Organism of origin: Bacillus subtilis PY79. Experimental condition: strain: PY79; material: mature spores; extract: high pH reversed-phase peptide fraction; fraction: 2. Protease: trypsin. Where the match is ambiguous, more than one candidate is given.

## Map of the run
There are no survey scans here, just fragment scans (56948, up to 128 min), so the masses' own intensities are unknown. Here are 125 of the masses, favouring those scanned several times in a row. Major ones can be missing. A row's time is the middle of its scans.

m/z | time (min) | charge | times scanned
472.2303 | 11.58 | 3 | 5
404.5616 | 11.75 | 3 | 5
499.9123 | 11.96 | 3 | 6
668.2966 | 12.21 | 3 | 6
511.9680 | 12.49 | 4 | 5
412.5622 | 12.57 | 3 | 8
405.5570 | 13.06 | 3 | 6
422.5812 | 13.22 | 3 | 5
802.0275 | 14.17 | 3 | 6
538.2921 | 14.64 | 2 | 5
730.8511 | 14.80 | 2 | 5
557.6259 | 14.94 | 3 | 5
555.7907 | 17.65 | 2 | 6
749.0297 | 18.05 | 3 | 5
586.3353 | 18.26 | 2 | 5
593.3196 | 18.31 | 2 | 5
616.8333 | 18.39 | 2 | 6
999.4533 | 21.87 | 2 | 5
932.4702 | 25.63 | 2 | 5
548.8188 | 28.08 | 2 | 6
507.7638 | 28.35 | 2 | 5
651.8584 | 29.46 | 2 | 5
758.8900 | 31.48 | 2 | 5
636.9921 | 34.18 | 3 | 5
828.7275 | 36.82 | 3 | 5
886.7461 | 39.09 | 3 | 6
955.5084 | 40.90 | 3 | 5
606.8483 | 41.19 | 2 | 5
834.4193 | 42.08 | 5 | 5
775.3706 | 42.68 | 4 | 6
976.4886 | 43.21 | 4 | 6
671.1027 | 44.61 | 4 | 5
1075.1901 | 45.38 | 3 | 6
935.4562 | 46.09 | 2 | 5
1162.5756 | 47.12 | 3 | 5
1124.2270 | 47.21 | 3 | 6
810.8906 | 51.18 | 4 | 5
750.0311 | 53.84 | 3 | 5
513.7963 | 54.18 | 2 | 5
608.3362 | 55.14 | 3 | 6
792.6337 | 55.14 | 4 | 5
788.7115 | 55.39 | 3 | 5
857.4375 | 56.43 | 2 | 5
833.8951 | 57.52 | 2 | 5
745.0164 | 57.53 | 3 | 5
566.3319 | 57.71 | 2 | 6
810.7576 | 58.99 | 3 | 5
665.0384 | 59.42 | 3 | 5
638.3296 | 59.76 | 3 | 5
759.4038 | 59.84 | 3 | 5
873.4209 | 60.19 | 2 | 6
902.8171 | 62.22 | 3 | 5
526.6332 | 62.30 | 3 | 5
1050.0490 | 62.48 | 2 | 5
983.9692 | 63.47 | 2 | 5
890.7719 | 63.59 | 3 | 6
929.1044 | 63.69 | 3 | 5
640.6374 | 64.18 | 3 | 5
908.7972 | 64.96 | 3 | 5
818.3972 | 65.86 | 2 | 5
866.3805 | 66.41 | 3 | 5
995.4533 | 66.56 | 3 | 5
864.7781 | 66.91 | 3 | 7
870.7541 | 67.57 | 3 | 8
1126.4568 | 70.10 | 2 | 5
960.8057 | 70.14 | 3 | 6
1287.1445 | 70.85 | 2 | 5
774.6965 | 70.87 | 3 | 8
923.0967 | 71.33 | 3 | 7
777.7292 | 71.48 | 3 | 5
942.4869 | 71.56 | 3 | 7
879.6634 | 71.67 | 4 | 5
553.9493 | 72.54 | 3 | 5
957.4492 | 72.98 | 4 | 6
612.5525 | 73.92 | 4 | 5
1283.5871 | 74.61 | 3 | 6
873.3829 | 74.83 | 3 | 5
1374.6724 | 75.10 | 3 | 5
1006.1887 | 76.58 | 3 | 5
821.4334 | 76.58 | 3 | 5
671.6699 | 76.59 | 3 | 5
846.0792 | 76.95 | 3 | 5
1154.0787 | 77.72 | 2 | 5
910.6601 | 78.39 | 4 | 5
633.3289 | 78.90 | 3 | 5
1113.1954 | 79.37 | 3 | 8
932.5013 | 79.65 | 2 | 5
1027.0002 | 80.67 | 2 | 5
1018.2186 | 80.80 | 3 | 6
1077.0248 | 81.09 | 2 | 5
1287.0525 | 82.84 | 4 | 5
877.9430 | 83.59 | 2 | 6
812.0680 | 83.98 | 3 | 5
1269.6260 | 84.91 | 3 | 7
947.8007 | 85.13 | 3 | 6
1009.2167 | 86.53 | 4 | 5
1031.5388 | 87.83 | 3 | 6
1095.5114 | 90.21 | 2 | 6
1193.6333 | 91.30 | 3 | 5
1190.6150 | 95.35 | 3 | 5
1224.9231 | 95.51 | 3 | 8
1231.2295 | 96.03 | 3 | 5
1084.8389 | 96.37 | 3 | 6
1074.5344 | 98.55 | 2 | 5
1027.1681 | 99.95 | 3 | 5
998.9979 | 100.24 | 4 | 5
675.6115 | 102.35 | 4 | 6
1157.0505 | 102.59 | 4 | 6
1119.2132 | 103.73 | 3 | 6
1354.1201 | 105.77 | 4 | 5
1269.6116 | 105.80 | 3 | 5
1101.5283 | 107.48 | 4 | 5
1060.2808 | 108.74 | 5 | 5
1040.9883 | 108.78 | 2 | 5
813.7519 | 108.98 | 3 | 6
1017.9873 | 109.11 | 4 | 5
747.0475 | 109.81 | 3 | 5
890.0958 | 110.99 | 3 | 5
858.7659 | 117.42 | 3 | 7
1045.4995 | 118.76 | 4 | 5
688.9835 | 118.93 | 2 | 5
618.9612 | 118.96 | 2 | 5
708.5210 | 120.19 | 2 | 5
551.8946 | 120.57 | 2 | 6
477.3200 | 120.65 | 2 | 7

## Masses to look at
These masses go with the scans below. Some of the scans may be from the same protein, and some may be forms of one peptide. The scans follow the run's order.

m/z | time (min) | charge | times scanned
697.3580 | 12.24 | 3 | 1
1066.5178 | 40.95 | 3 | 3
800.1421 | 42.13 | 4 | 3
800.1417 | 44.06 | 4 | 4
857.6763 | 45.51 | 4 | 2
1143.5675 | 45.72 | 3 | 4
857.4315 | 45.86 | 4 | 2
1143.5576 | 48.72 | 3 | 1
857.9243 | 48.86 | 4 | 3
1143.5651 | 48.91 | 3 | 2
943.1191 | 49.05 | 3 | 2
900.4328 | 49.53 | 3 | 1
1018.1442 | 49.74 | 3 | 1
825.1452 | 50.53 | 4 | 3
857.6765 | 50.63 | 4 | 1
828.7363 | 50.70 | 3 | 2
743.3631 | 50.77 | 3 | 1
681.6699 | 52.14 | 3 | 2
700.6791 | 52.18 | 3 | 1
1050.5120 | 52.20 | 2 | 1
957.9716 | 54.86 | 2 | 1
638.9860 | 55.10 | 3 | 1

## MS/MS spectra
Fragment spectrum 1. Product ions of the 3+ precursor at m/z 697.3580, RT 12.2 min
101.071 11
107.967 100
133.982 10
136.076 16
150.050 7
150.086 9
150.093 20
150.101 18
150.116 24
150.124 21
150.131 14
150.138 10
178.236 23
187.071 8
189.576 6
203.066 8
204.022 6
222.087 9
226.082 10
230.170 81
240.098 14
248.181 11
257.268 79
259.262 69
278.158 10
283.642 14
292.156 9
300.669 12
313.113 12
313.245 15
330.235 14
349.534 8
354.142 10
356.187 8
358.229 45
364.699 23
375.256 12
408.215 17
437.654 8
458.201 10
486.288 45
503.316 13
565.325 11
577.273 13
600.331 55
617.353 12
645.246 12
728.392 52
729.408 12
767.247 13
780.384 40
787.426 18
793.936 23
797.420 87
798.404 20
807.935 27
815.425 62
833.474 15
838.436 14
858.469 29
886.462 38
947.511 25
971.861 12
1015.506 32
Fragment assignments:
833.474  y(5)
947.511  y(6)
358.229  b(1)
486.288  b(2)
600.331  b(3)
728.392  b(4)
815.425  b(5)
886.462  b(6)
1015.506  b(7)
807.935  b(10)++
203.066  y(2)-NH3
458.201  y(4)-H2O
797.420  b(5)-H2O
798.404  b(5)-NH3
330.235  a(1)
787.426  a(5)
858.469  a(6)
729.408  internal EQNK(+229.16)
101.071  immonium Q
230.170  cleaved tag
Leading candidate: (+229.16)-QQNQSAEQNK(+229.16)QQNS
How sure: 0.99
Also possible: nothing close

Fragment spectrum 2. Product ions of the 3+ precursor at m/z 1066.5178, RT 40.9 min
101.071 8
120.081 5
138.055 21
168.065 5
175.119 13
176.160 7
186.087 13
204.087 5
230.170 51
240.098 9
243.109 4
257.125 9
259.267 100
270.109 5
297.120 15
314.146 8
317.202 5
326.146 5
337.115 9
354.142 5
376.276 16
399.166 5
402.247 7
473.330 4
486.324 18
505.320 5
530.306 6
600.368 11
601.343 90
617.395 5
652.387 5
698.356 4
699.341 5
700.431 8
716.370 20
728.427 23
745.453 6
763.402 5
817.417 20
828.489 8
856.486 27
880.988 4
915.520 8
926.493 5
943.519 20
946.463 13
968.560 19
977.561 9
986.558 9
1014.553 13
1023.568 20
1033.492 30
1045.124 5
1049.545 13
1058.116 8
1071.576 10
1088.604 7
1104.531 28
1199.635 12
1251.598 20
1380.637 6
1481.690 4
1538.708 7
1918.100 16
Fragment assignments:
175.119  y(1)
402.247  y(3)
530.306  y(4)
601.343  y(5)
716.370  y(6)
817.417  y(7)
946.463  y(8)
1033.492  y(9)
1104.531  y(10)
1251.598  y(11)
1380.637  y(12)
1481.690  y(13)
1538.708  y(14)
486.324  b(2)
600.368  b(3)
728.427  b(4)
856.486  b(5)
943.519  b(6)
1014.553  b(7)
1071.576  b(8)
1199.635  b(9)
698.356  y(6)-H2O
699.341  y(6)-NH3
926.493  b(6)-NH3
700.431  a(4)
828.489  a(5)
915.520  a(6)
986.558  a(7)
186.087  internal GQ
243.109  internal QN
257.125  internal QQ
314.146  internal GQQ
101.071  immonium Q
120.081  immonium F
230.170  cleaved tag
Leading candidate: K(+229.16)QNQQSAGQQGQFGTEFASETDAQQVR
How sure: 0.98
Also possible: nothing close

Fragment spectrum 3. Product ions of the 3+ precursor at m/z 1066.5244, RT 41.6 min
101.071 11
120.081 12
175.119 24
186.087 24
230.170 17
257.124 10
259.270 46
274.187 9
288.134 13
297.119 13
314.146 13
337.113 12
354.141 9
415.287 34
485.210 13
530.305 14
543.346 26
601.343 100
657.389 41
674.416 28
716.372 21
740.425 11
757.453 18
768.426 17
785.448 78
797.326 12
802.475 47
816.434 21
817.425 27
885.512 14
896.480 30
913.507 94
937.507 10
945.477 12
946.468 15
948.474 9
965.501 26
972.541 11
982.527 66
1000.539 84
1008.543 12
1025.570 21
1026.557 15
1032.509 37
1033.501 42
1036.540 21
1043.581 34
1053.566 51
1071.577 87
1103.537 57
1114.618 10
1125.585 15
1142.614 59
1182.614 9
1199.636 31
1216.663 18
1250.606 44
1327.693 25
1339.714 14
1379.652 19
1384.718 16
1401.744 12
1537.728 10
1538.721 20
Fragment assignments:
175.119  y(1)
274.187  y(2)
530.305  y(4)
601.343  y(5)
716.372  y(6)
817.425  y(7)
946.468  y(8)
1033.501  y(9)
1538.721  y(14)
1071.577  b(8)
1199.636  b(9)
1327.693  b(10)
1384.718  b(11)
1053.566  b(8)-H2O
1182.614  b(9)-NH3
1043.581  a(8)
257.124  internal AGQ
314.146  internal GQQ
101.071  immonium Q
120.081  immonium F
230.170  cleaved tag
Leading candidate: K(+229.16)QNQQSAGQQGQFGTEFASETDAQQVR
How sure: 0.45
Also possible: QK(+229.16)NQQSAGQQGQFGTEFASETDAQQVR (0.25); (+229.16)-KQNQQSAGQQGQFGTEFASETDAQQVR (0.20); K(+229.16)QNQQSGAQQGQFGTEFASETDAQQVR (0.10)

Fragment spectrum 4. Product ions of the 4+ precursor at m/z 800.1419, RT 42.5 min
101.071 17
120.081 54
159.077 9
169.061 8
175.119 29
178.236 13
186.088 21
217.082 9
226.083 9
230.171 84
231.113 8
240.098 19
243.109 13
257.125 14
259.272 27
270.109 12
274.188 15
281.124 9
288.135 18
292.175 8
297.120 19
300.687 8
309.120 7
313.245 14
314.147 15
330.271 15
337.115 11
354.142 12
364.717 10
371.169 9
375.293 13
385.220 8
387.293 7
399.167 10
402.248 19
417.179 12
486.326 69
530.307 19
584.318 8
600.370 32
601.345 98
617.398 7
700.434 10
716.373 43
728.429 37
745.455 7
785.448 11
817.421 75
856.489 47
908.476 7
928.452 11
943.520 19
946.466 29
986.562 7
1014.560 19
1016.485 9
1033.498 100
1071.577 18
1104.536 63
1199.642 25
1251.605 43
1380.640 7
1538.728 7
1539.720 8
The same neutral mass as scan 2, in a different charge state, but 2 min later. Shared peaks include that scan's y(6), y(7), y(8), y(9), y(10), y(11), y(12) and y(14).
Fragment assignments:
175.119  y(1)
274.188  y(2)
402.248  y(3)
530.307  y(4)
601.345  y(5)
716.373  y(6)
817.421  y(7)
946.466  y(8)
1033.498  y(9)
1104.536  y(10)
1251.605  y(11)
1380.640  y(12)
1538.728  y(14)
486.326  b(2)
600.370  b(3)
300.687  b(3)++
728.429  b(4)
364.717  b(4)++
856.489  b(5)
943.520  b(6)
1014.560  b(7)
1071.577  b(8)
1199.642  b(9)
385.220  y(3)-NH3
584.318  y(5)-NH3
928.452  y(8)-H2O
292.175  b(3)-NH3++
330.271  a(1)
700.434  a(4)
986.562  a(7)
159.077  internal SA
186.088  internal GQ
217.082  internal SE
243.109  internal QN
257.125  internal QQ
314.147  internal GQQ
371.169  internal QNQ
101.071  immonium Q
120.081  immonium F
230.171  cleaved tag
1539.720  y(14) M+1
Leading candidate: K(+229.16)QNQQSAGQQGQFGTEFASETDAQQVR
How sure: 0.99
Also possible: nothing close

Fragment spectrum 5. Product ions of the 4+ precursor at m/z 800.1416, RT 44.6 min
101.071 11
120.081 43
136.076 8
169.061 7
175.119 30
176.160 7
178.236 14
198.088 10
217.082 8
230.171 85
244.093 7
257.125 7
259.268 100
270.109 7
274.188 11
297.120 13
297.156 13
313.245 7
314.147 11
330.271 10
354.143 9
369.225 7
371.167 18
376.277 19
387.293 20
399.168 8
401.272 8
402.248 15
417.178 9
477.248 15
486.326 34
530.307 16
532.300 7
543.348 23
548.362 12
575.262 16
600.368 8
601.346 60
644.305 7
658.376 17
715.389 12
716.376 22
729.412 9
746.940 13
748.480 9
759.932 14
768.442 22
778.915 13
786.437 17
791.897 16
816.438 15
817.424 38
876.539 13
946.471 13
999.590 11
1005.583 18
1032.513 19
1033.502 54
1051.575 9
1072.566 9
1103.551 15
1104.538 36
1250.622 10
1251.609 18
The same precursor as scan 4, but 2 min later. The peaks in common include that scan's y(4), y(5), y(6), y(7), y(8), y(9), y(10) and y(11).
Fragment assignments:
175.119  y(1)
274.188  y(2)
402.248  y(3)
530.307  y(4)
601.346  y(5)
716.376  y(6)
817.424  y(7)
946.471  y(8)
1033.502  y(9)
1104.538  y(10)
1251.609  y(11)
486.326  b(2)
600.368  b(3)
330.271  a(1)
257.125  internal AGQ
314.147  internal GQQ
371.167  internal QNQ
101.071  immonium Q
120.081  immonium F
230.171  cleaved tag
Leading candidate: K(+229.16)QNQQSAGQQGQFGTEFASETDAQQVR
How sure: 0.80
Also possible: (+229.16)-KQNQQSAGQQGQFGTEFASETDAQQVR (0.15)
Positional isomers that this scan does not fully resolve.

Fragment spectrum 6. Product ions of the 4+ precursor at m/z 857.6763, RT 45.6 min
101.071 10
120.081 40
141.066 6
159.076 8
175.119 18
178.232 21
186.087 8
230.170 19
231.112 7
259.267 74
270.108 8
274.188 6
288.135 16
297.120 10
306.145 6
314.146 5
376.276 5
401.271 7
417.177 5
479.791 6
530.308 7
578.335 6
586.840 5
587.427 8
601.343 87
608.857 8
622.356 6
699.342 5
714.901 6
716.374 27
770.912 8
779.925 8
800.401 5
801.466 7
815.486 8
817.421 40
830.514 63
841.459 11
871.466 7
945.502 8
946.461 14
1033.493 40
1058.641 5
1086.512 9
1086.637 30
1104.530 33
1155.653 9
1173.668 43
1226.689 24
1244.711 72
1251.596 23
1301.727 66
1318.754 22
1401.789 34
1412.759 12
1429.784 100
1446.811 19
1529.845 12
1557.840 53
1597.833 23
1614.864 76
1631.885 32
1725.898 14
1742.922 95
Relative to scan 4, this peptide measures about 230.14 Da heavier. Shared peaks include scan 4's y(4), y(5), y(6), y(7), y(8), y(9), y(10) and y(11). Moved by the same mass, divided by the ion's charge: scan 4's b(3) to 830.514, b(4)++ to 479.791, b(5) to 1086.637, b(6) to 1173.668, b(7) to 1244.711.
Fragment assignments:
175.119  y(1)
274.188  y(2)
530.308  y(4)
601.343  y(5)
716.374  y(6)
817.421  y(7)
946.461  y(8)
1033.493  y(9)
1104.530  y(10)
1251.596  y(11)
587.427  b(1)
830.514  b(3)
479.791  b(4)++
1086.637  b(5)
1173.668  b(6)
1244.711  b(7)
1301.727  b(8)
1429.784  b(9)
1557.840  b(10)
1614.864  b(11)
1742.922  b(12)
945.502  b(13)++
699.342  y(6)-NH3
800.401  y(7)-NH3
1086.512  y(10)-H2O
1155.653  b(6)-H2O
578.335  b(6)-H2O++
1226.689  b(7)-H2O
1412.759  b(9)-NH3
770.912  b(10)-NH3++
1597.833  b(11)-NH3
1725.898  b(12)-NH3
1058.641  a(5)
1401.789  a(9)
1529.845  a(10)
141.066  internal SA-H2O
159.076  internal SA
186.087  internal GQ
288.135  internal FGT-H2O
306.145  internal FGT
314.146  internal GQQ
101.071  immonium Q
120.081  immonium F
230.170  cleaved tag
Leading candidate: (+229.16)-K(+229.16)QN(+0.98)QQSAGQQGQFGTEFASETDAQQVR
How sure: 0.85
Also possible: (+229.16)-K(+229.16)Q(+0.98)NQQSAGQQGQFGTEFASETDAQQVR (0.15)
Positional isomers that this scan does not fully resolve.

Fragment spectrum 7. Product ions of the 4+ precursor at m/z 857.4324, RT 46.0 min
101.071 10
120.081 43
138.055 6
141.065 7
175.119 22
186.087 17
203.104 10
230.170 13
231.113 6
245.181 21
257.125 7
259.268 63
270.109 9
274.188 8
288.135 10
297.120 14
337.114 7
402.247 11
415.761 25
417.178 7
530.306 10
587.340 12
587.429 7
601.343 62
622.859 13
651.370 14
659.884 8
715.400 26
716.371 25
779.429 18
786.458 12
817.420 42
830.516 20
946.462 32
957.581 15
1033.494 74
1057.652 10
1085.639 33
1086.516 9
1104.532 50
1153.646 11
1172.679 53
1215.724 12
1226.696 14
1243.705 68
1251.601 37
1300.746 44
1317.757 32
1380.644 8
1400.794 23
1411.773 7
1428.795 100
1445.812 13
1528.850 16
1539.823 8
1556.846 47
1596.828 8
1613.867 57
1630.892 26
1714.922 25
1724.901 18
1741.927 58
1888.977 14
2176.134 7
Relative to scan 4, the neutral mass is about 229.16 Da heavier. The peaks in common include scan 4's y(5), y(6), y(7), y(8), y(9), y(10), y(11) and y(12). Moved by the same mass: that scan's b(4) to 957.581, b(5) to 1085.639, b(6) to 1172.679, b(7) to 1243.705, b(8) to 1300.746.
Fragment assignments:
175.119  y(1)
274.188  y(2)
402.247  y(3)
530.306  y(4)
601.343  y(5)
716.371  y(6)
817.420  y(7)
946.462  y(8)
1033.494  y(9)
1104.532  y(10)
1251.601  y(11)
1380.644  y(12)
587.429  b(1)
957.581  b(4)
1085.639  b(5)
1172.679  b(6)
1243.705  b(7)
1300.746  b(8)
1428.795  b(9)
1556.846  b(10)
1613.867  b(11)
1741.927  b(12)
2176.134  b(16)
1086.516  y(10)-H2O
1226.696  b(7)-NH3
1411.773  b(9)-NH3
1539.823  b(10)-NH3
1724.901  b(12)-NH3
1057.652  a(5)
1215.724  a(7)
186.087  internal GQ
257.125  internal QQ
101.071  immonium Q
120.081  immonium F
230.170  cleaved tag
Leading candidate: (+229.16)-K(+229.16)QNQQSAGQQGQFGTEFASETDAQQVR
How sure: 0.99
Also possible: nothing close

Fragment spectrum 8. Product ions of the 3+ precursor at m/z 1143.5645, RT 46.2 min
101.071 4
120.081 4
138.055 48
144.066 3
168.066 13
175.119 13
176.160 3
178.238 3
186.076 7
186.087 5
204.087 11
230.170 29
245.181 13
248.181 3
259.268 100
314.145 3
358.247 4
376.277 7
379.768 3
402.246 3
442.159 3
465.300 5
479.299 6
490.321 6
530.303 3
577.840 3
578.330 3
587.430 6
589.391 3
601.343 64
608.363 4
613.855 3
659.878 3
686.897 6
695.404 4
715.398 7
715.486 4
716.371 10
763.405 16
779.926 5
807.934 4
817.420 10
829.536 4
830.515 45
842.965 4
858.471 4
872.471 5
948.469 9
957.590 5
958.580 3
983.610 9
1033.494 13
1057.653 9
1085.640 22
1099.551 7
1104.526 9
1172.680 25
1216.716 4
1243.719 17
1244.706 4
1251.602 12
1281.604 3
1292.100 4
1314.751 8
Relative to scan 6, the neutral mass is about 1.00 Da heavier. Recurring here: scan 6's y(1), y(4), y(5), y(6), y(7), y(9), y(10) and y(11).
Fragment assignments:
175.119  y(1)
402.246  y(3)
530.303  y(4)
601.343  y(5)
716.371  y(6)
817.420  y(7)
1033.494  y(9)
1104.526  y(10)
1251.602  y(11)
587.430  b(1)
715.486  b(2)
358.247  b(2)++
829.536  b(3)
957.590  b(4)
479.299  b(4)++
1085.640  b(5)
1172.680  b(6)
1243.719  b(7)
715.398  b(9)++
807.934  b(11)++
577.840  b(6)-H2O++
578.330  b(6)-NH3++
613.855  b(7)-NH3++
1057.653  a(5)
101.071  immonium Q
120.081  immonium F
230.170  cleaved tag
Leading candidate: (+229.16)-K(+229.16)QNQQSAGQ(+0.98)QGQ(+0.98)FGTEFASETDAQQVR
How sure: 0.70
Also possible: (+229.16)-K(+229.16)QNQQSAGQ(+0.98)Q(+0.98)GQFGTEFASETDAQQVR (0.20); (+229.16)-K(+229.16)QNQQSAGQQ(+0.98)GQ(+0.98)FGTEFASETDAQQVR (0.05)
Positional isomers that this scan does not fully resolve.

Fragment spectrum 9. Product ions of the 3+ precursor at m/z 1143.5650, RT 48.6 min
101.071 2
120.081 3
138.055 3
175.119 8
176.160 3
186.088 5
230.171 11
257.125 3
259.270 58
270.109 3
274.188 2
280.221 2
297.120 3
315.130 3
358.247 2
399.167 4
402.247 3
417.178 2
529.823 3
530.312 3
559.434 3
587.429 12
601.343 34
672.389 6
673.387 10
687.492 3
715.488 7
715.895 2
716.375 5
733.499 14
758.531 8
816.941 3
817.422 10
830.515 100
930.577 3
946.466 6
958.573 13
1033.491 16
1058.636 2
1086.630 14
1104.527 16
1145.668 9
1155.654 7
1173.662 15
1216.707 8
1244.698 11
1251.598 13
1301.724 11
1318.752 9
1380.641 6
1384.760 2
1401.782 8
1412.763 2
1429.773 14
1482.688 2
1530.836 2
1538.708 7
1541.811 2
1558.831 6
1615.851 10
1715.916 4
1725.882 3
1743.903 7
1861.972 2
Against scan 6, the neutral mass is about 1.00 Da heavier. The peaks in common include scan 6's y(2), y(5), y(6), y(7), y(8), y(9), y(10) and y(11). Moved by the same mass: that scan's b(10) to 1558.831, b(11) to 1615.851, b(12) to 1743.903.
Fragment assignments:
175.119  y(1)
274.188  y(2)
402.247  y(3)
601.343  y(5)
716.375  y(6)
817.422  y(7)
946.466  y(8)
1033.491  y(9)
1104.527  y(10)
1251.598  y(11)
1380.641  y(12)
1538.708  y(14)
587.429  b(1)
715.488  b(2)
358.247  b(2)++
830.515  b(3)
958.573  b(4)
1086.630  b(5)
1173.662  b(6)
1244.698  b(7)
1301.724  b(8)
1429.773  b(9)
1558.831  b(10)
1615.851  b(11)
1743.903  b(12)
1155.654  b(6)-H2O
1412.763  b(9)-NH3
1541.811  b(10)-NH3
1725.882  b(12)-H2O
559.434  a(1)
687.492  a(2)
930.577  a(4)
1058.636  a(5)
1145.668  a(6)
1216.707  a(7)
1401.782  a(9)
1530.836  a(10)
1715.916  a(12)
186.088  internal GQ
257.125  internal QQ
315.130  internal GQQ(+0.98)
101.071  immonium Q
120.081  immonium F
230.171  cleaved tag
Leading candidate: (+229.16)-K(+229.16)QN(+0.98)QQSAGQQ(+0.98)GQFGTEFASETDAQQVR
How sure: 0.50
Also possible: (+229.16)-K(+229.16)QN(+0.98)QQSAGQ(+0.98)QGQFGTEFASETDAQQVR (0.45)
Positional isomers that this scan does not fully resolve.

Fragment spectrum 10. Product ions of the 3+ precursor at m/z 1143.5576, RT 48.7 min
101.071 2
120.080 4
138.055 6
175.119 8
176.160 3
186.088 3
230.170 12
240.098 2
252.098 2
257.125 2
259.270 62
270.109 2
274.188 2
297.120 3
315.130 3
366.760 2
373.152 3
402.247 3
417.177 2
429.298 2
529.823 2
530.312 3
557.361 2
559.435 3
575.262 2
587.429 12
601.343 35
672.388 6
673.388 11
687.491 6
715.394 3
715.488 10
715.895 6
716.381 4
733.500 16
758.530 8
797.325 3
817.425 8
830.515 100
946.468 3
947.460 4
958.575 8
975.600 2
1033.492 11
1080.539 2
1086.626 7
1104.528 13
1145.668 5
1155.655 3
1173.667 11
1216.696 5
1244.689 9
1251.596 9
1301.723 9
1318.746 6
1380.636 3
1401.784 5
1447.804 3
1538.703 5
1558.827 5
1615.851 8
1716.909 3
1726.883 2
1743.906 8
Compared with scan 6, the neutral mass is about 0.97 Da heavier. Recurring here: scan 6's y(1), y(2), y(5), y(7), y(8), y(9), y(10) and y(11). Shifted by that mass: that scan's b(10) to 1558.827, b(11) to 1615.851, b(12) to 1743.906.
Fragment assignments:
175.119  y(1)
274.188  y(2)
402.247  y(3)
601.343  y(5)
817.425  y(7)
946.468  y(8)
1033.492  y(9)
1104.528  y(10)
1251.596  y(11)
1380.636  y(12)
1538.703  y(14)
587.429  b(1)
715.488  b(2)
830.515  b(3)
958.575  b(4)
1086.626  b(5)
1173.667  b(6)
1301.723  b(8)
715.394  b(9)++
1558.827  b(10)
1615.851  b(11)
1743.906  b(12)
1155.655  b(6)-H2O
1726.883  b(12)-NH3
1080.539  b(16)-H2O++
559.435  a(1)
687.491  a(2)
1145.668  a(6)
186.088  internal GQ
257.125  internal QQ
315.130  internal GQQ(+0.98)
101.071  immonium Q
120.080  immonium F
230.170  cleaved tag
Leading candidate: (+229.16)-K(+229.16)QN(+0.98)QQSAGQQ(+0.98)GQFGTEFASETDAQQVR
How sure: 0.70
Also possible: (+229.16)-K(+229.16)QN(+0.98)QQSAGQ(+0.98)QGQFGTEFASETDAQQVR (0.25)
Positional isomers that this scan does not fully resolve.

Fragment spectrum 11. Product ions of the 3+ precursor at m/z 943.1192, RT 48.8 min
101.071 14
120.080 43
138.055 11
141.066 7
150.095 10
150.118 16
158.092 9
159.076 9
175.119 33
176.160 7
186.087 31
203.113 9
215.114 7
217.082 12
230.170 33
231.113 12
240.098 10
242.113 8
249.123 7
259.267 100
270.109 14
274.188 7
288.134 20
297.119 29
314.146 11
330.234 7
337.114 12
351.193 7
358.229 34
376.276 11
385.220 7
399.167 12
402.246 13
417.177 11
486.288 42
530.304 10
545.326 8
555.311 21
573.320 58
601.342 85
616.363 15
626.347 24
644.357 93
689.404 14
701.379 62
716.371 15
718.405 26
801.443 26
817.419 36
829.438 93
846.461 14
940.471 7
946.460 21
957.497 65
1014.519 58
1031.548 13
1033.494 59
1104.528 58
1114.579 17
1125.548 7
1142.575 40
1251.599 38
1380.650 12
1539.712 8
Against scan 2, the neutral mass is about 370.20 Da lighter. The peaks in common include scan 2's y(5), y(6), y(7), y(8), y(9), y(10), y(11) and y(12). Moved by the same mass: that scan's b(4) to 358.229 (b(1) here), b(5) to 486.288 (b(2) here), b(6) to 573.320 (b(3) here), b(7) to 644.357 (b(4) here), b(8) to 701.379 (b(5) here).
Fragment assignments:
175.119  y(1)
274.188  y(2)
402.246  y(3)
530.304  y(4)
601.342  y(5)
716.371  y(6)
817.419  y(7)
946.460  y(8)
1033.494  y(9)
1104.528  y(10)
1251.599  y(11)
1380.650  y(12)
358.229  b(1)
486.288  b(2)
573.320  b(3)
644.357  b(4)
701.379  b(5)
829.438  b(6)
957.497  b(7)
1014.519  b(8)
1142.575  b(9)
158.092  y(1)-NH3
385.220  y(3)-NH3
555.311  b(3)-H2O
626.347  b(4)-H2O
940.471  b(7)-NH3
1125.548  b(9)-NH3
330.234  a(1)
545.326  a(3)
616.363  a(4)
801.443  a(6)
1114.579  a(9)
141.066  internal SA-H2O
159.076  internal SA
186.087  internal GQ
217.082  internal SE
314.146  internal GQQ
101.071  immonium Q
120.080  immonium F
230.170  cleaved tag
Leading candidate: (+229.16)-QQSAGQQGQFGTEFASETDAQQVR
How sure: 0.99
Also possible: nothing close

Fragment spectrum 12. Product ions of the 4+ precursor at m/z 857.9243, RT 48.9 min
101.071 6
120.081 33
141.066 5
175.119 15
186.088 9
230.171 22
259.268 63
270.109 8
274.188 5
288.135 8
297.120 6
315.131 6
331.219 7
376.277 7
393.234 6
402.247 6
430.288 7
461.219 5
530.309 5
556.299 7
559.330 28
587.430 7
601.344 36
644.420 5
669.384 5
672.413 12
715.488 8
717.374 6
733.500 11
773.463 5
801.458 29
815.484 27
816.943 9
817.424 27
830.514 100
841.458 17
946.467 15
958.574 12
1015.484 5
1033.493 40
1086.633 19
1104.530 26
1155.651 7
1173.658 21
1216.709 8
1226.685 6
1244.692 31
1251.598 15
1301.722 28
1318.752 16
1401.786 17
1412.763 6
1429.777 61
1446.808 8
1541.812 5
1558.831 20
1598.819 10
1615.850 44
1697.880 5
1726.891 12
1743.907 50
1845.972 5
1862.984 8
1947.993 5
Against scan 6, the neutral mass is about 0.99 Da heavier. Recurring here: that scan's y(2), y(4), y(5), y(7), y(8), y(9), y(10) and y(11). Shifted by that mass: that scan's b(10) to 1558.831, b(11) to 1615.850, b(12) to 1743.907.
Fragment assignments:
175.119  y(1)
274.188  y(2)
402.247  y(3)
530.309  y(4)
601.344  y(5)
817.424  y(7)
946.467  y(8)
1033.493  y(9)
1104.530  y(10)
1251.598  y(11)
587.430  b(1)
715.488  b(2)
830.514  b(3)
958.574  b(4)
1086.633  b(5)
1173.658  b(6)
1244.692  b(7)
1301.722  b(8)
1429.777  b(9)
1558.831  b(10)
1615.850  b(11)
1743.907  b(12)
1947.993  b(14)
1015.484  y(9)-H2O
1155.651  b(6)-H2O
1226.685  b(7)-H2O
1412.763  b(9)-NH3
1541.812  b(10)-NH3
1598.819  b(11)-NH3
1726.891  b(12)-NH3
1216.709  a(7)
1401.786  a(9)
186.088  internal GQ
315.131  internal GQQ(+0.98)
101.071  immonium Q
120.081  immonium F
230.171  cleaved tag
Leading candidate: (+229.16)-K(+229.16)QN(+0.98)QQSAGQQ(+0.98)GQFGTEFASETDAQQVR
How sure: 0.60
Also possible: (+229.16)-K(+229.16)QN(+0.98)QQSAGQ(+0.98)QGQFGTEFASETDAQQVR (0.25); (+229.16)-K(+229.16)QN(+0.98)QQSAGQQGQ(+0.98)FGTEFASETDAQQVR (0.10)
Positional isomers that this scan does not fully resolve.

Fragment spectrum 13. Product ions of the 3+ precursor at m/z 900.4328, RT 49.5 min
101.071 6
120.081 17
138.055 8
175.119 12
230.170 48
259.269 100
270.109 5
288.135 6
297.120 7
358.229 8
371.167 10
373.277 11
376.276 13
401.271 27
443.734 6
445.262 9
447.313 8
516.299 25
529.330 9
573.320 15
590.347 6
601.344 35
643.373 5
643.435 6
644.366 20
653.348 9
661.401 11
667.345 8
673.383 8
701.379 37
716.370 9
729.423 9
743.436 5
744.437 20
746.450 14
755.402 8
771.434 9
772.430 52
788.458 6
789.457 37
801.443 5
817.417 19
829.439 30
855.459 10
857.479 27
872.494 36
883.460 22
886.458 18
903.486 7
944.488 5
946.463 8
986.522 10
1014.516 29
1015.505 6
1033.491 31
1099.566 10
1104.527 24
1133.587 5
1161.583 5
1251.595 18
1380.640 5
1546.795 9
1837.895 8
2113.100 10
Compared with scan 11, the neutral mass is about 128.06 Da lighter. The peaks in common include scan 11's y(5), y(6), y(7), y(8), y(9), y(10), y(11) and y(12). Shifted by that mass: scan 11's b(3) to 445.262 (b(2) here), b(4) to 516.299 (b(3) here), b(5) to 573.320 (b(4) here), b(6) to 701.379 (b(5) here), b(7) to 829.439 (b(6) here).
Fragment assignments:
175.119  y(1)
601.344  y(5)
716.370  y(6)
817.417  y(7)
946.463  y(8)
1033.491  y(9)
1104.527  y(10)
1251.595  y(11)
1380.640  y(12)
358.229  b(1)
445.262  b(2)
516.299  b(3)
573.320  b(4)
701.379  b(5)
829.439  b(6)
886.458  b(7)
1014.516  b(8)
1161.583  b(9)
673.383  a(5)
801.443  a(6)
986.522  a(8)
1133.587  a(9)
371.167  internal GQQG
101.071  immonium Q
120.081  immonium F
230.170  cleaved tag
Leading candidate: (+229.16)-QSAGQQGQFGTEFASETDAQQVR
How sure: 0.99
Also possible: nothing close

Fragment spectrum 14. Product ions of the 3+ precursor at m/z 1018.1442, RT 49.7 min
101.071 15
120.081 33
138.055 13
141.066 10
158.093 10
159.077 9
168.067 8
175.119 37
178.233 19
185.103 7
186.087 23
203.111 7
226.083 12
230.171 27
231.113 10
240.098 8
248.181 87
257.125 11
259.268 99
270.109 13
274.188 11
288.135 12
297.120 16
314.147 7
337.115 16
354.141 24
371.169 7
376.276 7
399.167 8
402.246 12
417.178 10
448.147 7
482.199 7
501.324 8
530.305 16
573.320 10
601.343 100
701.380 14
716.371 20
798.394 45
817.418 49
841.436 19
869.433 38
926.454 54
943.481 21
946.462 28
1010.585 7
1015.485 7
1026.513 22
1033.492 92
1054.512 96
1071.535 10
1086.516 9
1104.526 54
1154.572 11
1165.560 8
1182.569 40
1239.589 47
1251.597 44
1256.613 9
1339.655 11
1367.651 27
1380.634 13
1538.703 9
Fragment assignments: none
Leading candidate: no confident match

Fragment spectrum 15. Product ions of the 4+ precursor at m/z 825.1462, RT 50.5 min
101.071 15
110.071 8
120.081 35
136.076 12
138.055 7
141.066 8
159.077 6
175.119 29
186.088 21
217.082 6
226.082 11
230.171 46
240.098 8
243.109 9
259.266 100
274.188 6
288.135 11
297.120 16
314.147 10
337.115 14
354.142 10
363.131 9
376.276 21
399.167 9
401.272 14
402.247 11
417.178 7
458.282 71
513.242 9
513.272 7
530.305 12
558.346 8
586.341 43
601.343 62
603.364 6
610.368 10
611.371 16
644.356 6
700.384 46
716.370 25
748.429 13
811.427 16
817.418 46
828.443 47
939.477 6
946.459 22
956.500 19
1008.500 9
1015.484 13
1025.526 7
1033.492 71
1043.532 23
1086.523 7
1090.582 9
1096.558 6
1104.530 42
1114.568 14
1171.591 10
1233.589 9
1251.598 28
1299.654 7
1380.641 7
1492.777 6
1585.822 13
Compared with scan 4, this peptide measures about 100.02 Da heavier. The peaks in common include that scan's y(5), y(6), y(7), y(8), y(9), y(10), y(11) and y(12). Shifted by that mass: that scan's b(2) to 586.341, b(3) to 700.384, b(4) to 828.443, b(5) to 956.500, b(6) to 1043.532.
Fragment assignments:
175.119  y(1)
274.188  y(2)
402.247  y(3)
530.305  y(4)
601.343  y(5)
716.370  y(6)
817.418  y(7)
946.459  y(8)
1033.492  y(9)
1104.530  y(10)
1251.598  y(11)
1380.641  y(12)
458.282  b(1)
586.341  b(2)
700.384  b(3)
828.443  b(4)
956.500  b(5)
1043.532  b(6)
1114.568  b(7)
1171.591  b(8)
1299.654  b(9)
1015.484  y(9)-H2O
1086.523  y(10)-H2O
1233.589  y(11)-H2O
939.477  b(5)-NH3
1025.526  b(6)-H2O
1096.558  b(7)-H2O
558.346  a(2)
141.066  internal SA-H2O
159.077  internal SA
186.088  internal GQ
217.082  internal SE
243.109  internal QN
314.147  internal GQQ
101.071  immonium Q
120.081  immonium F
230.171  cleaved tag
Leading candidate: (+229.16)-K(+100.02)QNQQSAGQQGQFGTEFASETDAQQVR
How sure: 0.90
Also possible: nothing close

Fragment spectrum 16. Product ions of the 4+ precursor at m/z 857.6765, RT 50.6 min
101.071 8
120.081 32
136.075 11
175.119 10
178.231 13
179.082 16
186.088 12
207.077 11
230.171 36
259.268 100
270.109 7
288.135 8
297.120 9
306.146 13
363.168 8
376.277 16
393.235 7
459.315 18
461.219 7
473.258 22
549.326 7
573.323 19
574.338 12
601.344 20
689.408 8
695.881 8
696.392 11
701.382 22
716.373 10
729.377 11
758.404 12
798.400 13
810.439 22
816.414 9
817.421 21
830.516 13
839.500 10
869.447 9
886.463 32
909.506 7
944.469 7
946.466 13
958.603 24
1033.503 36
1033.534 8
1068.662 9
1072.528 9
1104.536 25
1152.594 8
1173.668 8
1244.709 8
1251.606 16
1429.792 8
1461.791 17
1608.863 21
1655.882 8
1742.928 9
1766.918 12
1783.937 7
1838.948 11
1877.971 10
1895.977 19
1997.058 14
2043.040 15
The same precursor as scan 6, but 5 min later. Shared peaks include scan 6's y(1), y(5), y(6), y(7), y(8), y(9), y(10) and y(11).
Fragment assignments:
175.119  y(1)
601.344  y(5)
716.373  y(6)
817.421  y(7)
946.466  y(8)
1033.503  y(9)
1104.536  y(10)
1251.606  y(11)
830.516  b(3)
1173.668  b(6)
1244.709  b(7)
1429.792  b(9)
1742.928  b(12)
288.135  internal FGT-H2O
306.146  internal FGT
461.219  internal QGQF
101.071  immonium Q
120.081  immonium F
230.171  cleaved tag
Leading candidate: (+229.16)-K(+229.16)QN(+0.98)QQSAGQQGQFGTEFASETDAQQVR
How sure: 0.80
Also possible: (+229.16)-K(+229.16)Q(+0.98)NQQSAGQQGQFGTEFASETDAQQVR (0.15)
Positional isomers that this scan does not fully resolve.

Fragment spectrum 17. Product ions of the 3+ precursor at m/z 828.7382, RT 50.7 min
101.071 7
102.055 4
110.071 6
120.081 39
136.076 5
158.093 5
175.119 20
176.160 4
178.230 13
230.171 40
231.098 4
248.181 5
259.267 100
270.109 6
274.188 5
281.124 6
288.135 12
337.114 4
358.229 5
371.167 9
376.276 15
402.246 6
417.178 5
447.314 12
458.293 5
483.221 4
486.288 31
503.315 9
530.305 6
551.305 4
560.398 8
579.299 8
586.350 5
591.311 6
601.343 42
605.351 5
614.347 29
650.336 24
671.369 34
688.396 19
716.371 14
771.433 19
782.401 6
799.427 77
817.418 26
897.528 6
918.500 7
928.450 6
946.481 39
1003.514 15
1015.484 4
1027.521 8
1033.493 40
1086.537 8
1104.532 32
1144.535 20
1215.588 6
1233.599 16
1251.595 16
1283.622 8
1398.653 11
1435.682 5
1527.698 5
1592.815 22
Compared with scan 13, this peptide measures about 215.08 Da lighter. The peaks in common include scan 13's y(1), y(5), y(6), y(7), y(9), y(10) and y(11). Shifted by that mass: that scan's b(4) to 358.229 (b(2) here), b(5) to 486.288 (b(3) here), b(6) to 614.347 (b(4) here), b(7) to 671.369 (b(5) here), b(8) to 799.427 (b(6) here).
Fragment assignments:
175.119  y(1)
274.188  y(2)
402.246  y(3)
530.305  y(4)
601.343  y(5)
716.371  y(6)
817.418  y(7)
1033.493  y(9)
1104.532  y(10)
1251.595  y(11)
358.229  b(2)
486.288  b(3)
614.347  b(4)
671.369  b(5)
799.427  b(6)
1003.514  b(8)
1233.599  b(10)
158.093  y(1)-NH3
928.450  y(8)-H2O
1015.484  y(9)-H2O
782.401  b(6)-NH3
1215.588  b(10)-H2O
458.293  a(3)
586.350  a(4)
771.433  a(6)
231.098  internal TE
371.167  internal GQQG
101.071  immonium Q
102.055  immonium E
120.081  immonium F
230.171  cleaved tag
Leading candidate: (+229.16)-AGQQGQFGTEFASETDAQQVR
How sure: 0.99
Also possible: nothing close

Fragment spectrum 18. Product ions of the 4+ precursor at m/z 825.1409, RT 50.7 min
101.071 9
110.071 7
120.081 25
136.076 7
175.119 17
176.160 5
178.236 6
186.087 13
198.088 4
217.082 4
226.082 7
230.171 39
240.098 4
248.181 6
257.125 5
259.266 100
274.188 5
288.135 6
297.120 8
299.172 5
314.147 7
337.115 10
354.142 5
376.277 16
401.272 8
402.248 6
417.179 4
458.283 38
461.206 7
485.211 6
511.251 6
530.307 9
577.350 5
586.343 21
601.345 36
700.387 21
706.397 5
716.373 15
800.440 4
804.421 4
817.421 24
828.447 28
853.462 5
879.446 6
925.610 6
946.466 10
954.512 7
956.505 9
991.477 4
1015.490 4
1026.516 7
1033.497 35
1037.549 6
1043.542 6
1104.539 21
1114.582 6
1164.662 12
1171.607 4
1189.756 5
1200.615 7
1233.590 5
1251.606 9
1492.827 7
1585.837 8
Same precursor as scan 15 and at about the same time. Shared peaks include scan 15's y(4), y(5), y(6), y(7), y(8), y(9), y(10) and y(11).
Fragment assignments:
175.119  y(1)
274.188  y(2)
402.248  y(3)
530.307  y(4)
601.345  y(5)
716.373  y(6)
817.421  y(7)
946.466  y(8)
1033.497  y(9)
1104.539  y(10)
1251.606  y(11)
458.283  b(1)
586.343  b(2)
700.387  b(3)
828.447  b(4)
956.505  b(5)
1043.542  b(6)
1114.582  b(7)
1171.607  b(8)
1015.490  y(9)-H2O
1233.590  y(11)-H2O
1026.516  b(6)-NH3
186.087  internal GQ
217.082  internal SE
257.125  internal QQ
314.147  internal GQQ
101.071  immonium Q
120.081  immonium F
230.171  cleaved tag
Leading candidate: (+229.16)-K(+100.02)QNQQSAGQQGQFGTEFASETDAQQVR
How sure: 0.90
Also possible: nothing close

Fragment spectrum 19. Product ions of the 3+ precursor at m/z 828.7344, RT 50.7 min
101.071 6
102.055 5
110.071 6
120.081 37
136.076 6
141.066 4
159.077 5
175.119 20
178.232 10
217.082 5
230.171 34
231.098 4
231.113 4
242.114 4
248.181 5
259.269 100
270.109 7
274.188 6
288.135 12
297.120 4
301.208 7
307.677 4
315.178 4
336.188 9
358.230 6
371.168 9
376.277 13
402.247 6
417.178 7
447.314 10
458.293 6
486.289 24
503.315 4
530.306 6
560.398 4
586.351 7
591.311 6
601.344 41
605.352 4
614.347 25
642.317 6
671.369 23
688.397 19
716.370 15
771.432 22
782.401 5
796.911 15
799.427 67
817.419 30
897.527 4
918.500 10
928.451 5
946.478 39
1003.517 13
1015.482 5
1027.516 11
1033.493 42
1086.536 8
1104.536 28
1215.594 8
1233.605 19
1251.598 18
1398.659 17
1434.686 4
The same precursor as scan 17 and at about the same time. Recurring here: scan 17's y(3), y(4), y(5), y(6), y(7), y(9), y(10) and y(11).
Fragment assignments:
175.119  y(1)
274.188  y(2)
402.247  y(3)
530.306  y(4)
601.344  y(5)
716.370  y(6)
817.419  y(7)
1033.493  y(9)
1104.536  y(10)
1251.598  y(11)
301.208  b(1)
358.230  b(2)
486.289  b(3)
614.347  b(4)
671.369  b(5)
799.427  b(6)
1003.517  b(8)
1233.605  b(10)
928.451  y(8)-H2O
1015.482  y(9)-H2O
782.401  b(6)-NH3
1215.594  b(10)-H2O
1434.686  b(12)-NH3
458.293  a(3)
586.351  a(4)
771.432  a(6)
141.066  internal GT-H2O
159.077  internal GT
217.082  internal SE
231.098  internal TE
371.168  internal GQQG
101.071  immonium Q
102.055  immonium E
120.081  immonium F
230.171  cleaved tag
Leading candidate: (+229.16)-AGQQGQFGTEFASETDAQQVR
How sure: 0.99
Also possible: nothing close

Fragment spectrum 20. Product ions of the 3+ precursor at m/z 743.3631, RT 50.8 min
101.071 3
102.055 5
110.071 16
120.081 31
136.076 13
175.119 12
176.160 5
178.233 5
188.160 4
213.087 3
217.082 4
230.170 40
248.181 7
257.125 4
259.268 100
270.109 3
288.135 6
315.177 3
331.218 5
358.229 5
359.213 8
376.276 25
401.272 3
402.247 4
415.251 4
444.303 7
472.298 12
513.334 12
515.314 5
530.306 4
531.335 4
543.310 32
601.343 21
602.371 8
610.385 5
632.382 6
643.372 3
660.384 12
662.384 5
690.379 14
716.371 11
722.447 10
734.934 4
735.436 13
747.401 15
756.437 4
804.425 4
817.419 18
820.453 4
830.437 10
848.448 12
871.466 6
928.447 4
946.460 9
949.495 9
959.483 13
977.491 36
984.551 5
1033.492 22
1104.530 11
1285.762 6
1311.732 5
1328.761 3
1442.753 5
Relative to scan 19, the neutral mass is about 256.11 Da lighter. The peaks in common include scan 19's y(1), y(3), y(4), y(5), y(6), y(7), y(9) and y(10). Moved by the same mass: that scan's b(4) to 358.229 (b(1) here), b(5) to 415.251 (b(2) here), b(6) to 543.310 (b(3) here), b(8) to 747.401 (b(5) here), b(10) to 977.491 (b(7) here).
Fragment assignments:
175.119  y(1)
402.247  y(3)
530.306  y(4)
601.343  y(5)
716.371  y(6)
817.419  y(7)
946.460  y(8)
1033.492  y(9)
1104.530  y(10)
358.229  b(1)
415.251  b(2)
543.310  b(3)
690.379  b(4)
747.401  b(5)
848.448  b(6)
977.491  b(7)
928.447  y(8)-H2O
830.437  b(6)-H2O
959.483  b(7)-H2O
515.314  a(3)
662.384  a(4)
820.453  a(6)
949.495  a(7)
217.082  internal SE
257.125  internal QQ
101.071  immonium Q
102.055  immonium E
120.081  immonium F
230.170  cleaved tag
Leading candidate: (+229.16)-QGQFGTEFASETDAQQVR
How sure: 0.99
Also possible: nothing close

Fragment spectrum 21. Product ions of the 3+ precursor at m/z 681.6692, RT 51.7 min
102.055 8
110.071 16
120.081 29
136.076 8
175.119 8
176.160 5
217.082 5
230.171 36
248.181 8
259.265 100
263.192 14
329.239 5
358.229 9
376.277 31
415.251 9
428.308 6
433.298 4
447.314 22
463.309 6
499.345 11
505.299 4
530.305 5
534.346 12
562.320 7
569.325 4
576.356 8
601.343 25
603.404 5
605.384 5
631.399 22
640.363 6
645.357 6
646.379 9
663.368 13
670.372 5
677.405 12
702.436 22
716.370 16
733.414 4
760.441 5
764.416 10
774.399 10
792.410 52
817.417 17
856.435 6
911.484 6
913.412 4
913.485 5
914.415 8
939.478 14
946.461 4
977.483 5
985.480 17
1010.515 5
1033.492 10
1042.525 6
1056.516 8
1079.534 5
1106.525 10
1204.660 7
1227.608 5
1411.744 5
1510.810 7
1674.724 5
Compared with scan 20, this peptide measures about 185.08 Da lighter. Recurring here: scan 20's b(1), y(1), y(4), y(5), y(6), y(7), y(8) and y(9). Shifted by that mass: scan 20's b(4) to 505.299 (b(2) here), b(5) to 562.320 (b(3) here), b(6) to 663.368 (b(4) here), b(7) to 792.410 (b(5) here).
Fragment assignments:
175.119  y(1)
530.305  y(4)
601.343  y(5)
716.370  y(6)
817.417  y(7)
946.461  y(8)
1033.492  y(9)
358.229  b(1)
505.299  b(2)
562.320  b(3)
663.368  b(4)
792.410  b(5)
939.478  b(6)
1010.515  b(7)
645.357  b(4)-H2O
774.399  b(5)-H2O
1079.534  b(8)-H2O
764.416  a(5)
911.484  a(6)
102.055  immonium E
120.081  immonium F
230.171  cleaved tag
Leading candidate: (+229.16)-QFGTEFASETDAQQVR
How sure: 0.99
Also possible: nothing close

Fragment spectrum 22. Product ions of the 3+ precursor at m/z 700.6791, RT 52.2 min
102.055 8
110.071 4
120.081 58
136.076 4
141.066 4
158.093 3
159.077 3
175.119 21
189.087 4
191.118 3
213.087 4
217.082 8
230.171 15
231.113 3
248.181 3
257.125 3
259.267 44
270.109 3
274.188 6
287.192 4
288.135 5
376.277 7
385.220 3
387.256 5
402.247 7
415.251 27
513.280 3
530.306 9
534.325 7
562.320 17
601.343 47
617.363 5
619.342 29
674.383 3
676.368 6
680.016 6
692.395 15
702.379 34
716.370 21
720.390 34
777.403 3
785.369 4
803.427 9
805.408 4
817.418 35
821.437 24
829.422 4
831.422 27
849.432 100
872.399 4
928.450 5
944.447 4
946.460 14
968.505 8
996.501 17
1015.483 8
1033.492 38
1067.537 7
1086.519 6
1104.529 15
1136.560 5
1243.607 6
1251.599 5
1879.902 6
Relative to scan 21, this peptide measures about 57.03 Da heavier. The peaks in common include scan 21's y(1), y(4), y(5), y(6), y(7), y(8) and y(9). Shifted by that mass: that scan's b(1) to 415.251 (b(2) here), b(2) to 562.320 (b(3) here), b(3) to 619.342 (b(4) here), b(4) to 720.390 (b(5) here), b(5) to 849.432 (b(6) here).
Fragment assignments:
175.119  y(1)
274.188  y(2)
402.247  y(3)
530.306  y(4)
601.343  y(5)
716.370  y(6)
817.418  y(7)
946.460  y(8)
1033.492  y(9)
1104.529  y(10)
1251.599  y(11)
287.192  b(1)
415.251  b(2)
562.320  b(3)
619.342  b(4)
720.390  b(5)
849.432  b(6)
996.501  b(7)
1067.537  b(8)
158.093  y(1)-NH3
385.220  y(3)-NH3
513.280  y(4)-NH3
928.450  y(8)-H2O
1015.483  y(9)-H2O
1086.519  y(10)-H2O
702.379  b(5)-H2O
831.422  b(6)-H2O
1136.560  b(9)-H2O
387.256  a(2)
534.325  a(3)
692.395  a(5)
821.437  a(6)
968.505  a(7)
141.066  internal GT-H2O
159.077  internal GT
189.087  internal SE-CO
217.082  internal SE
257.125  internal QQ
102.055  immonium E
120.081  immonium F
230.171  cleaved tag
Leading candidate: (+229.16)-GQFGTEFASETDAQQVR
How sure: 0.99
Also possible: nothing close

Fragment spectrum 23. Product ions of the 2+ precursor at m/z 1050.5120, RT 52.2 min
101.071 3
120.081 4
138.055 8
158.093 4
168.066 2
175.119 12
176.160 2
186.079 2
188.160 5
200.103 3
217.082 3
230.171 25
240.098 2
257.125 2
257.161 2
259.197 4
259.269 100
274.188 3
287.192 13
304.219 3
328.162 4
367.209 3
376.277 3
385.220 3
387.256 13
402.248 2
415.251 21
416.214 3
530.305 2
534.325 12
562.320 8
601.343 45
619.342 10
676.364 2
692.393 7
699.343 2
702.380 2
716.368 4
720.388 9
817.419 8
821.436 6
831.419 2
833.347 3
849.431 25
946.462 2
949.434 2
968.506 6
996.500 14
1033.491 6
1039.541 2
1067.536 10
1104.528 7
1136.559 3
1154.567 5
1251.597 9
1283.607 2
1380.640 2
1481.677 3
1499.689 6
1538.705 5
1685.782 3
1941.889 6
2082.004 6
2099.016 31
Same neutral mass as scan 22, in a different charge state and at about the same time. The peaks in common include that scan's y(4), y(5), y(6), y(7), y(8), y(9), y(10) and y(11).
Fragment assignments:
175.119  y(1)
274.188  y(2)
402.248  y(3)
530.305  y(4)
601.343  y(5)
716.368  y(6)
817.419  y(7)
946.462  y(8)
1033.491  y(9)
1104.528  y(10)
1251.597  y(11)
1380.640  y(12)
1481.677  y(13)
1538.705  y(14)
1685.782  y(15)
287.192  b(1)
415.251  b(2)
562.320  b(3)
619.342  b(4)
720.388  b(5)
849.431  b(6)
996.500  b(7)
1067.536  b(8)
1154.567  b(9)
1283.607  b(10)
1499.689  b(12)
158.093  y(1)-NH3
257.161  y(2)-NH3
385.220  y(3)-NH3
699.343  y(6)-NH3
702.380  b(5)-H2O
831.419  b(6)-H2O
1136.559  b(9)-H2O
259.197  a(1)
387.256  a(2)
534.325  a(3)
692.393  a(5)
821.436  a(6)
968.506  a(7)
1039.541  a(8)
200.103  internal AQ
217.082  internal SE
257.125  internal QQ
328.162  internal AQQ
101.071  immonium Q
120.081  immonium F
230.171  cleaved tag
Leading candidate: (+229.16)-GQFGTEFASETDAQQVR
How sure: 0.99
Also possible: nothing close

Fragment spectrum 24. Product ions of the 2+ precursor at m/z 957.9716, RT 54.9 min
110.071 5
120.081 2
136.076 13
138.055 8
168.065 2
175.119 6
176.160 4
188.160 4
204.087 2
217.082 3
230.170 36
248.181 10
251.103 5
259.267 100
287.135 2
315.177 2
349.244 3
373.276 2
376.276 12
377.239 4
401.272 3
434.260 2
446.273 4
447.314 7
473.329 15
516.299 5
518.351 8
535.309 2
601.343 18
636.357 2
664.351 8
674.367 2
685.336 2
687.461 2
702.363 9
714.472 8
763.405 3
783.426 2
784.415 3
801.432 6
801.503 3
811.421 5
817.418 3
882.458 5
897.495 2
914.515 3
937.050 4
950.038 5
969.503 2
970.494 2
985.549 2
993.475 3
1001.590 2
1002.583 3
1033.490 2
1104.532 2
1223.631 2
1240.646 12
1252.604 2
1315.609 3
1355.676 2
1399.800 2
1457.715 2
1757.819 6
Relative to scan 21, the neutral mass is about 128.06 Da lighter. Recurring here: that scan's y(1), y(5), y(7) and y(9). Moved by the same mass: scan 21's b(2) to 377.239 (b(1) here), b(3) to 434.260 (b(2) here), b(4) to 535.309 (b(3) here), b(5) to 664.351 (b(4) here), b(6) to 811.421 (b(5) here).
Fragment assignments:
175.119  y(1)
601.343  y(5)
817.418  y(7)
1033.490  y(9)
1104.532  y(10)
377.239  b(1)
434.260  b(2)
535.309  b(3)
664.351  b(4)
811.421  b(5)
882.458  b(6)
349.244  a(1)
636.357  a(4)
783.426  a(5)
120.081  immonium F
230.170  cleaved tag
Leading candidate: (+229.16)-FGTEFASETDAQQVR
How sure: 0.99
Also possible: nothing close

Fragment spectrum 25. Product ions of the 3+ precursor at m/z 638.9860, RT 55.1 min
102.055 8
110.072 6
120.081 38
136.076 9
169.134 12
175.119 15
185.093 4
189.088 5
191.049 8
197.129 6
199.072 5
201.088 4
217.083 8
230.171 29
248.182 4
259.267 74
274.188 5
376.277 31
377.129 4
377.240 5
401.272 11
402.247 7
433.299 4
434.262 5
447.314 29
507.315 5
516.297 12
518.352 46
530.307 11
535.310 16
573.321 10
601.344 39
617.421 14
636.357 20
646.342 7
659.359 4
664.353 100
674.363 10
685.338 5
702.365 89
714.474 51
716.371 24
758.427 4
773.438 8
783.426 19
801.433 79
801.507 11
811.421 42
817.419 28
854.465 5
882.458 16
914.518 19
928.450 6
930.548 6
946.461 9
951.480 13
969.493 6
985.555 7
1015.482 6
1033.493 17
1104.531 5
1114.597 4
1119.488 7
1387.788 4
Same neutral mass as scan 24, in a different charge state and at about the same time. Recurring here: that scan's b(4), b(5), b(6), y(1), y(5), y(7), y(9) and y(10).
Fragment assignments:
175.119  y(1)
274.188  y(2)
402.247  y(3)
530.307  y(4)
601.344  y(5)
716.371  y(6)
817.419  y(7)
946.461  y(8)
1033.493  y(9)
1104.531  y(10)
377.240  b(1)
434.262  b(2)
535.310  b(3)
664.353  b(4)
811.421  b(5)
882.458  b(6)
969.493  b(7)
928.450  y(8)-H2O
1015.482  y(9)-H2O
646.342  b(4)-H2O
951.480  b(7)-H2O
507.315  a(3)
636.357  a(4)
783.426  a(5)
854.465  a(6)
102.055  immonium E
120.081  immonium F
230.171  cleaved tag
Leading candidate: (+229.16)-FGTEFASETDAQQVR
How sure: 0.99
Also possible: nothing close

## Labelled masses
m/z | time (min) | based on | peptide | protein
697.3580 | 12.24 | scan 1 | (+229.16)-QQNQSAEQNK(+229.16)QQNS | sspE (or a close relative)
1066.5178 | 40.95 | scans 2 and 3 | K(+229.16)QNQQSAGQQGQFGTEFASETDAQQVR | sspE
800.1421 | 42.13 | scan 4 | K(+229.16)QNQQSAGQQGQFGTEFASETDAQQVR | sspE
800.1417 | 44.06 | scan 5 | K(+229.16)QNQQSAGQQGQFGTEFASETDAQQVR (site uncertain) | sspE
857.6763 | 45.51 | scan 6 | (+229.16)-K(+229.16)QN(+0.98)QQSAGQQGQFGTEFASETDAQQVR (site uncertain) | sspE
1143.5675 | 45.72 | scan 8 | (+229.16)-K(+229.16)QNQQSAGQ(+0.98)QGQ(+0.98)FGTEFASETDAQQVR (site uncertain) | sspE
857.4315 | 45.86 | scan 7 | (+229.16)-K(+229.16)QNQQSAGQQGQFGTEFASETDAQQVR | sspE
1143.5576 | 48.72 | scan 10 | (+229.16)-K(+229.16)QN(+0.98)QQSAGQQ(+0.98)GQFGTEFASETDAQQVR (site uncertain) | sspE
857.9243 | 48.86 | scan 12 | (+229.16)-K(+229.16)QN(+0.98)QQSAGQQ(+0.98)GQFGTEFASETDAQQVR (site uncertain) | sspE
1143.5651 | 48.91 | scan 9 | (+229.16)-K(+229.16)QN(+0.98)QQSAGQQ(+0.98)GQFGTEFASETDAQQVR (site uncertain) | sspE
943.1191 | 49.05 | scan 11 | (+229.16)-QQSAGQQGQFGTEFASETDAQQVR | sspE
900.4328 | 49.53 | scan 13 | (+229.16)-QSAGQQGQFGTEFASETDAQQVR | sspE
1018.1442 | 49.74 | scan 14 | unlabelled | -
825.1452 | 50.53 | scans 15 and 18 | (+229.16)-K(+100.02)QNQQSAGQQGQFGTEFASETDAQQVR | sspE
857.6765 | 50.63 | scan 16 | (+229.16)-K(+229.16)QN(+0.98)QQSAGQQGQFGTEFASETDAQQVR (site uncertain) | sspE
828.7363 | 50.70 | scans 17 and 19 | (+229.16)-AGQQGQFGTEFASETDAQQVR | sspE
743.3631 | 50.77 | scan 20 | (+229.16)-QGQFGTEFASETDAQQVR | sspE (or a close relative)
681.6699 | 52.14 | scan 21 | (+229.16)-QFGTEFASETDAQQVR | sspE (or a close relative)
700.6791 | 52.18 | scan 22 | (+229.16)-GQFGTEFASETDAQQVR | sspE (or a close relative)
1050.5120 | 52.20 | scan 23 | (+229.16)-GQFGTEFASETDAQQVR | sspE (or a close relative)
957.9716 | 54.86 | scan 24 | (+229.16)-FGTEFASETDAQQVR | sspE (or a close relative)
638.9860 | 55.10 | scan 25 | (+229.16)-FGTEFASETDAQQVR | sspE (or a close relative)

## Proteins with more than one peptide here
- Scans 1, 2, 4, 5, 6, 7, 8, 9, 10, 11, 12, 13, 15, 16, 17, 18, 19, 20, 21, 22, 23, 24 and 25: 9 peptides of Small, acid-soluble spore protein gamma-type (sspE, P07784). These scans cover residues 44-84 of its 84 residues. 5 of the peptides could also come from a close relative. Scan 3 may belong here too.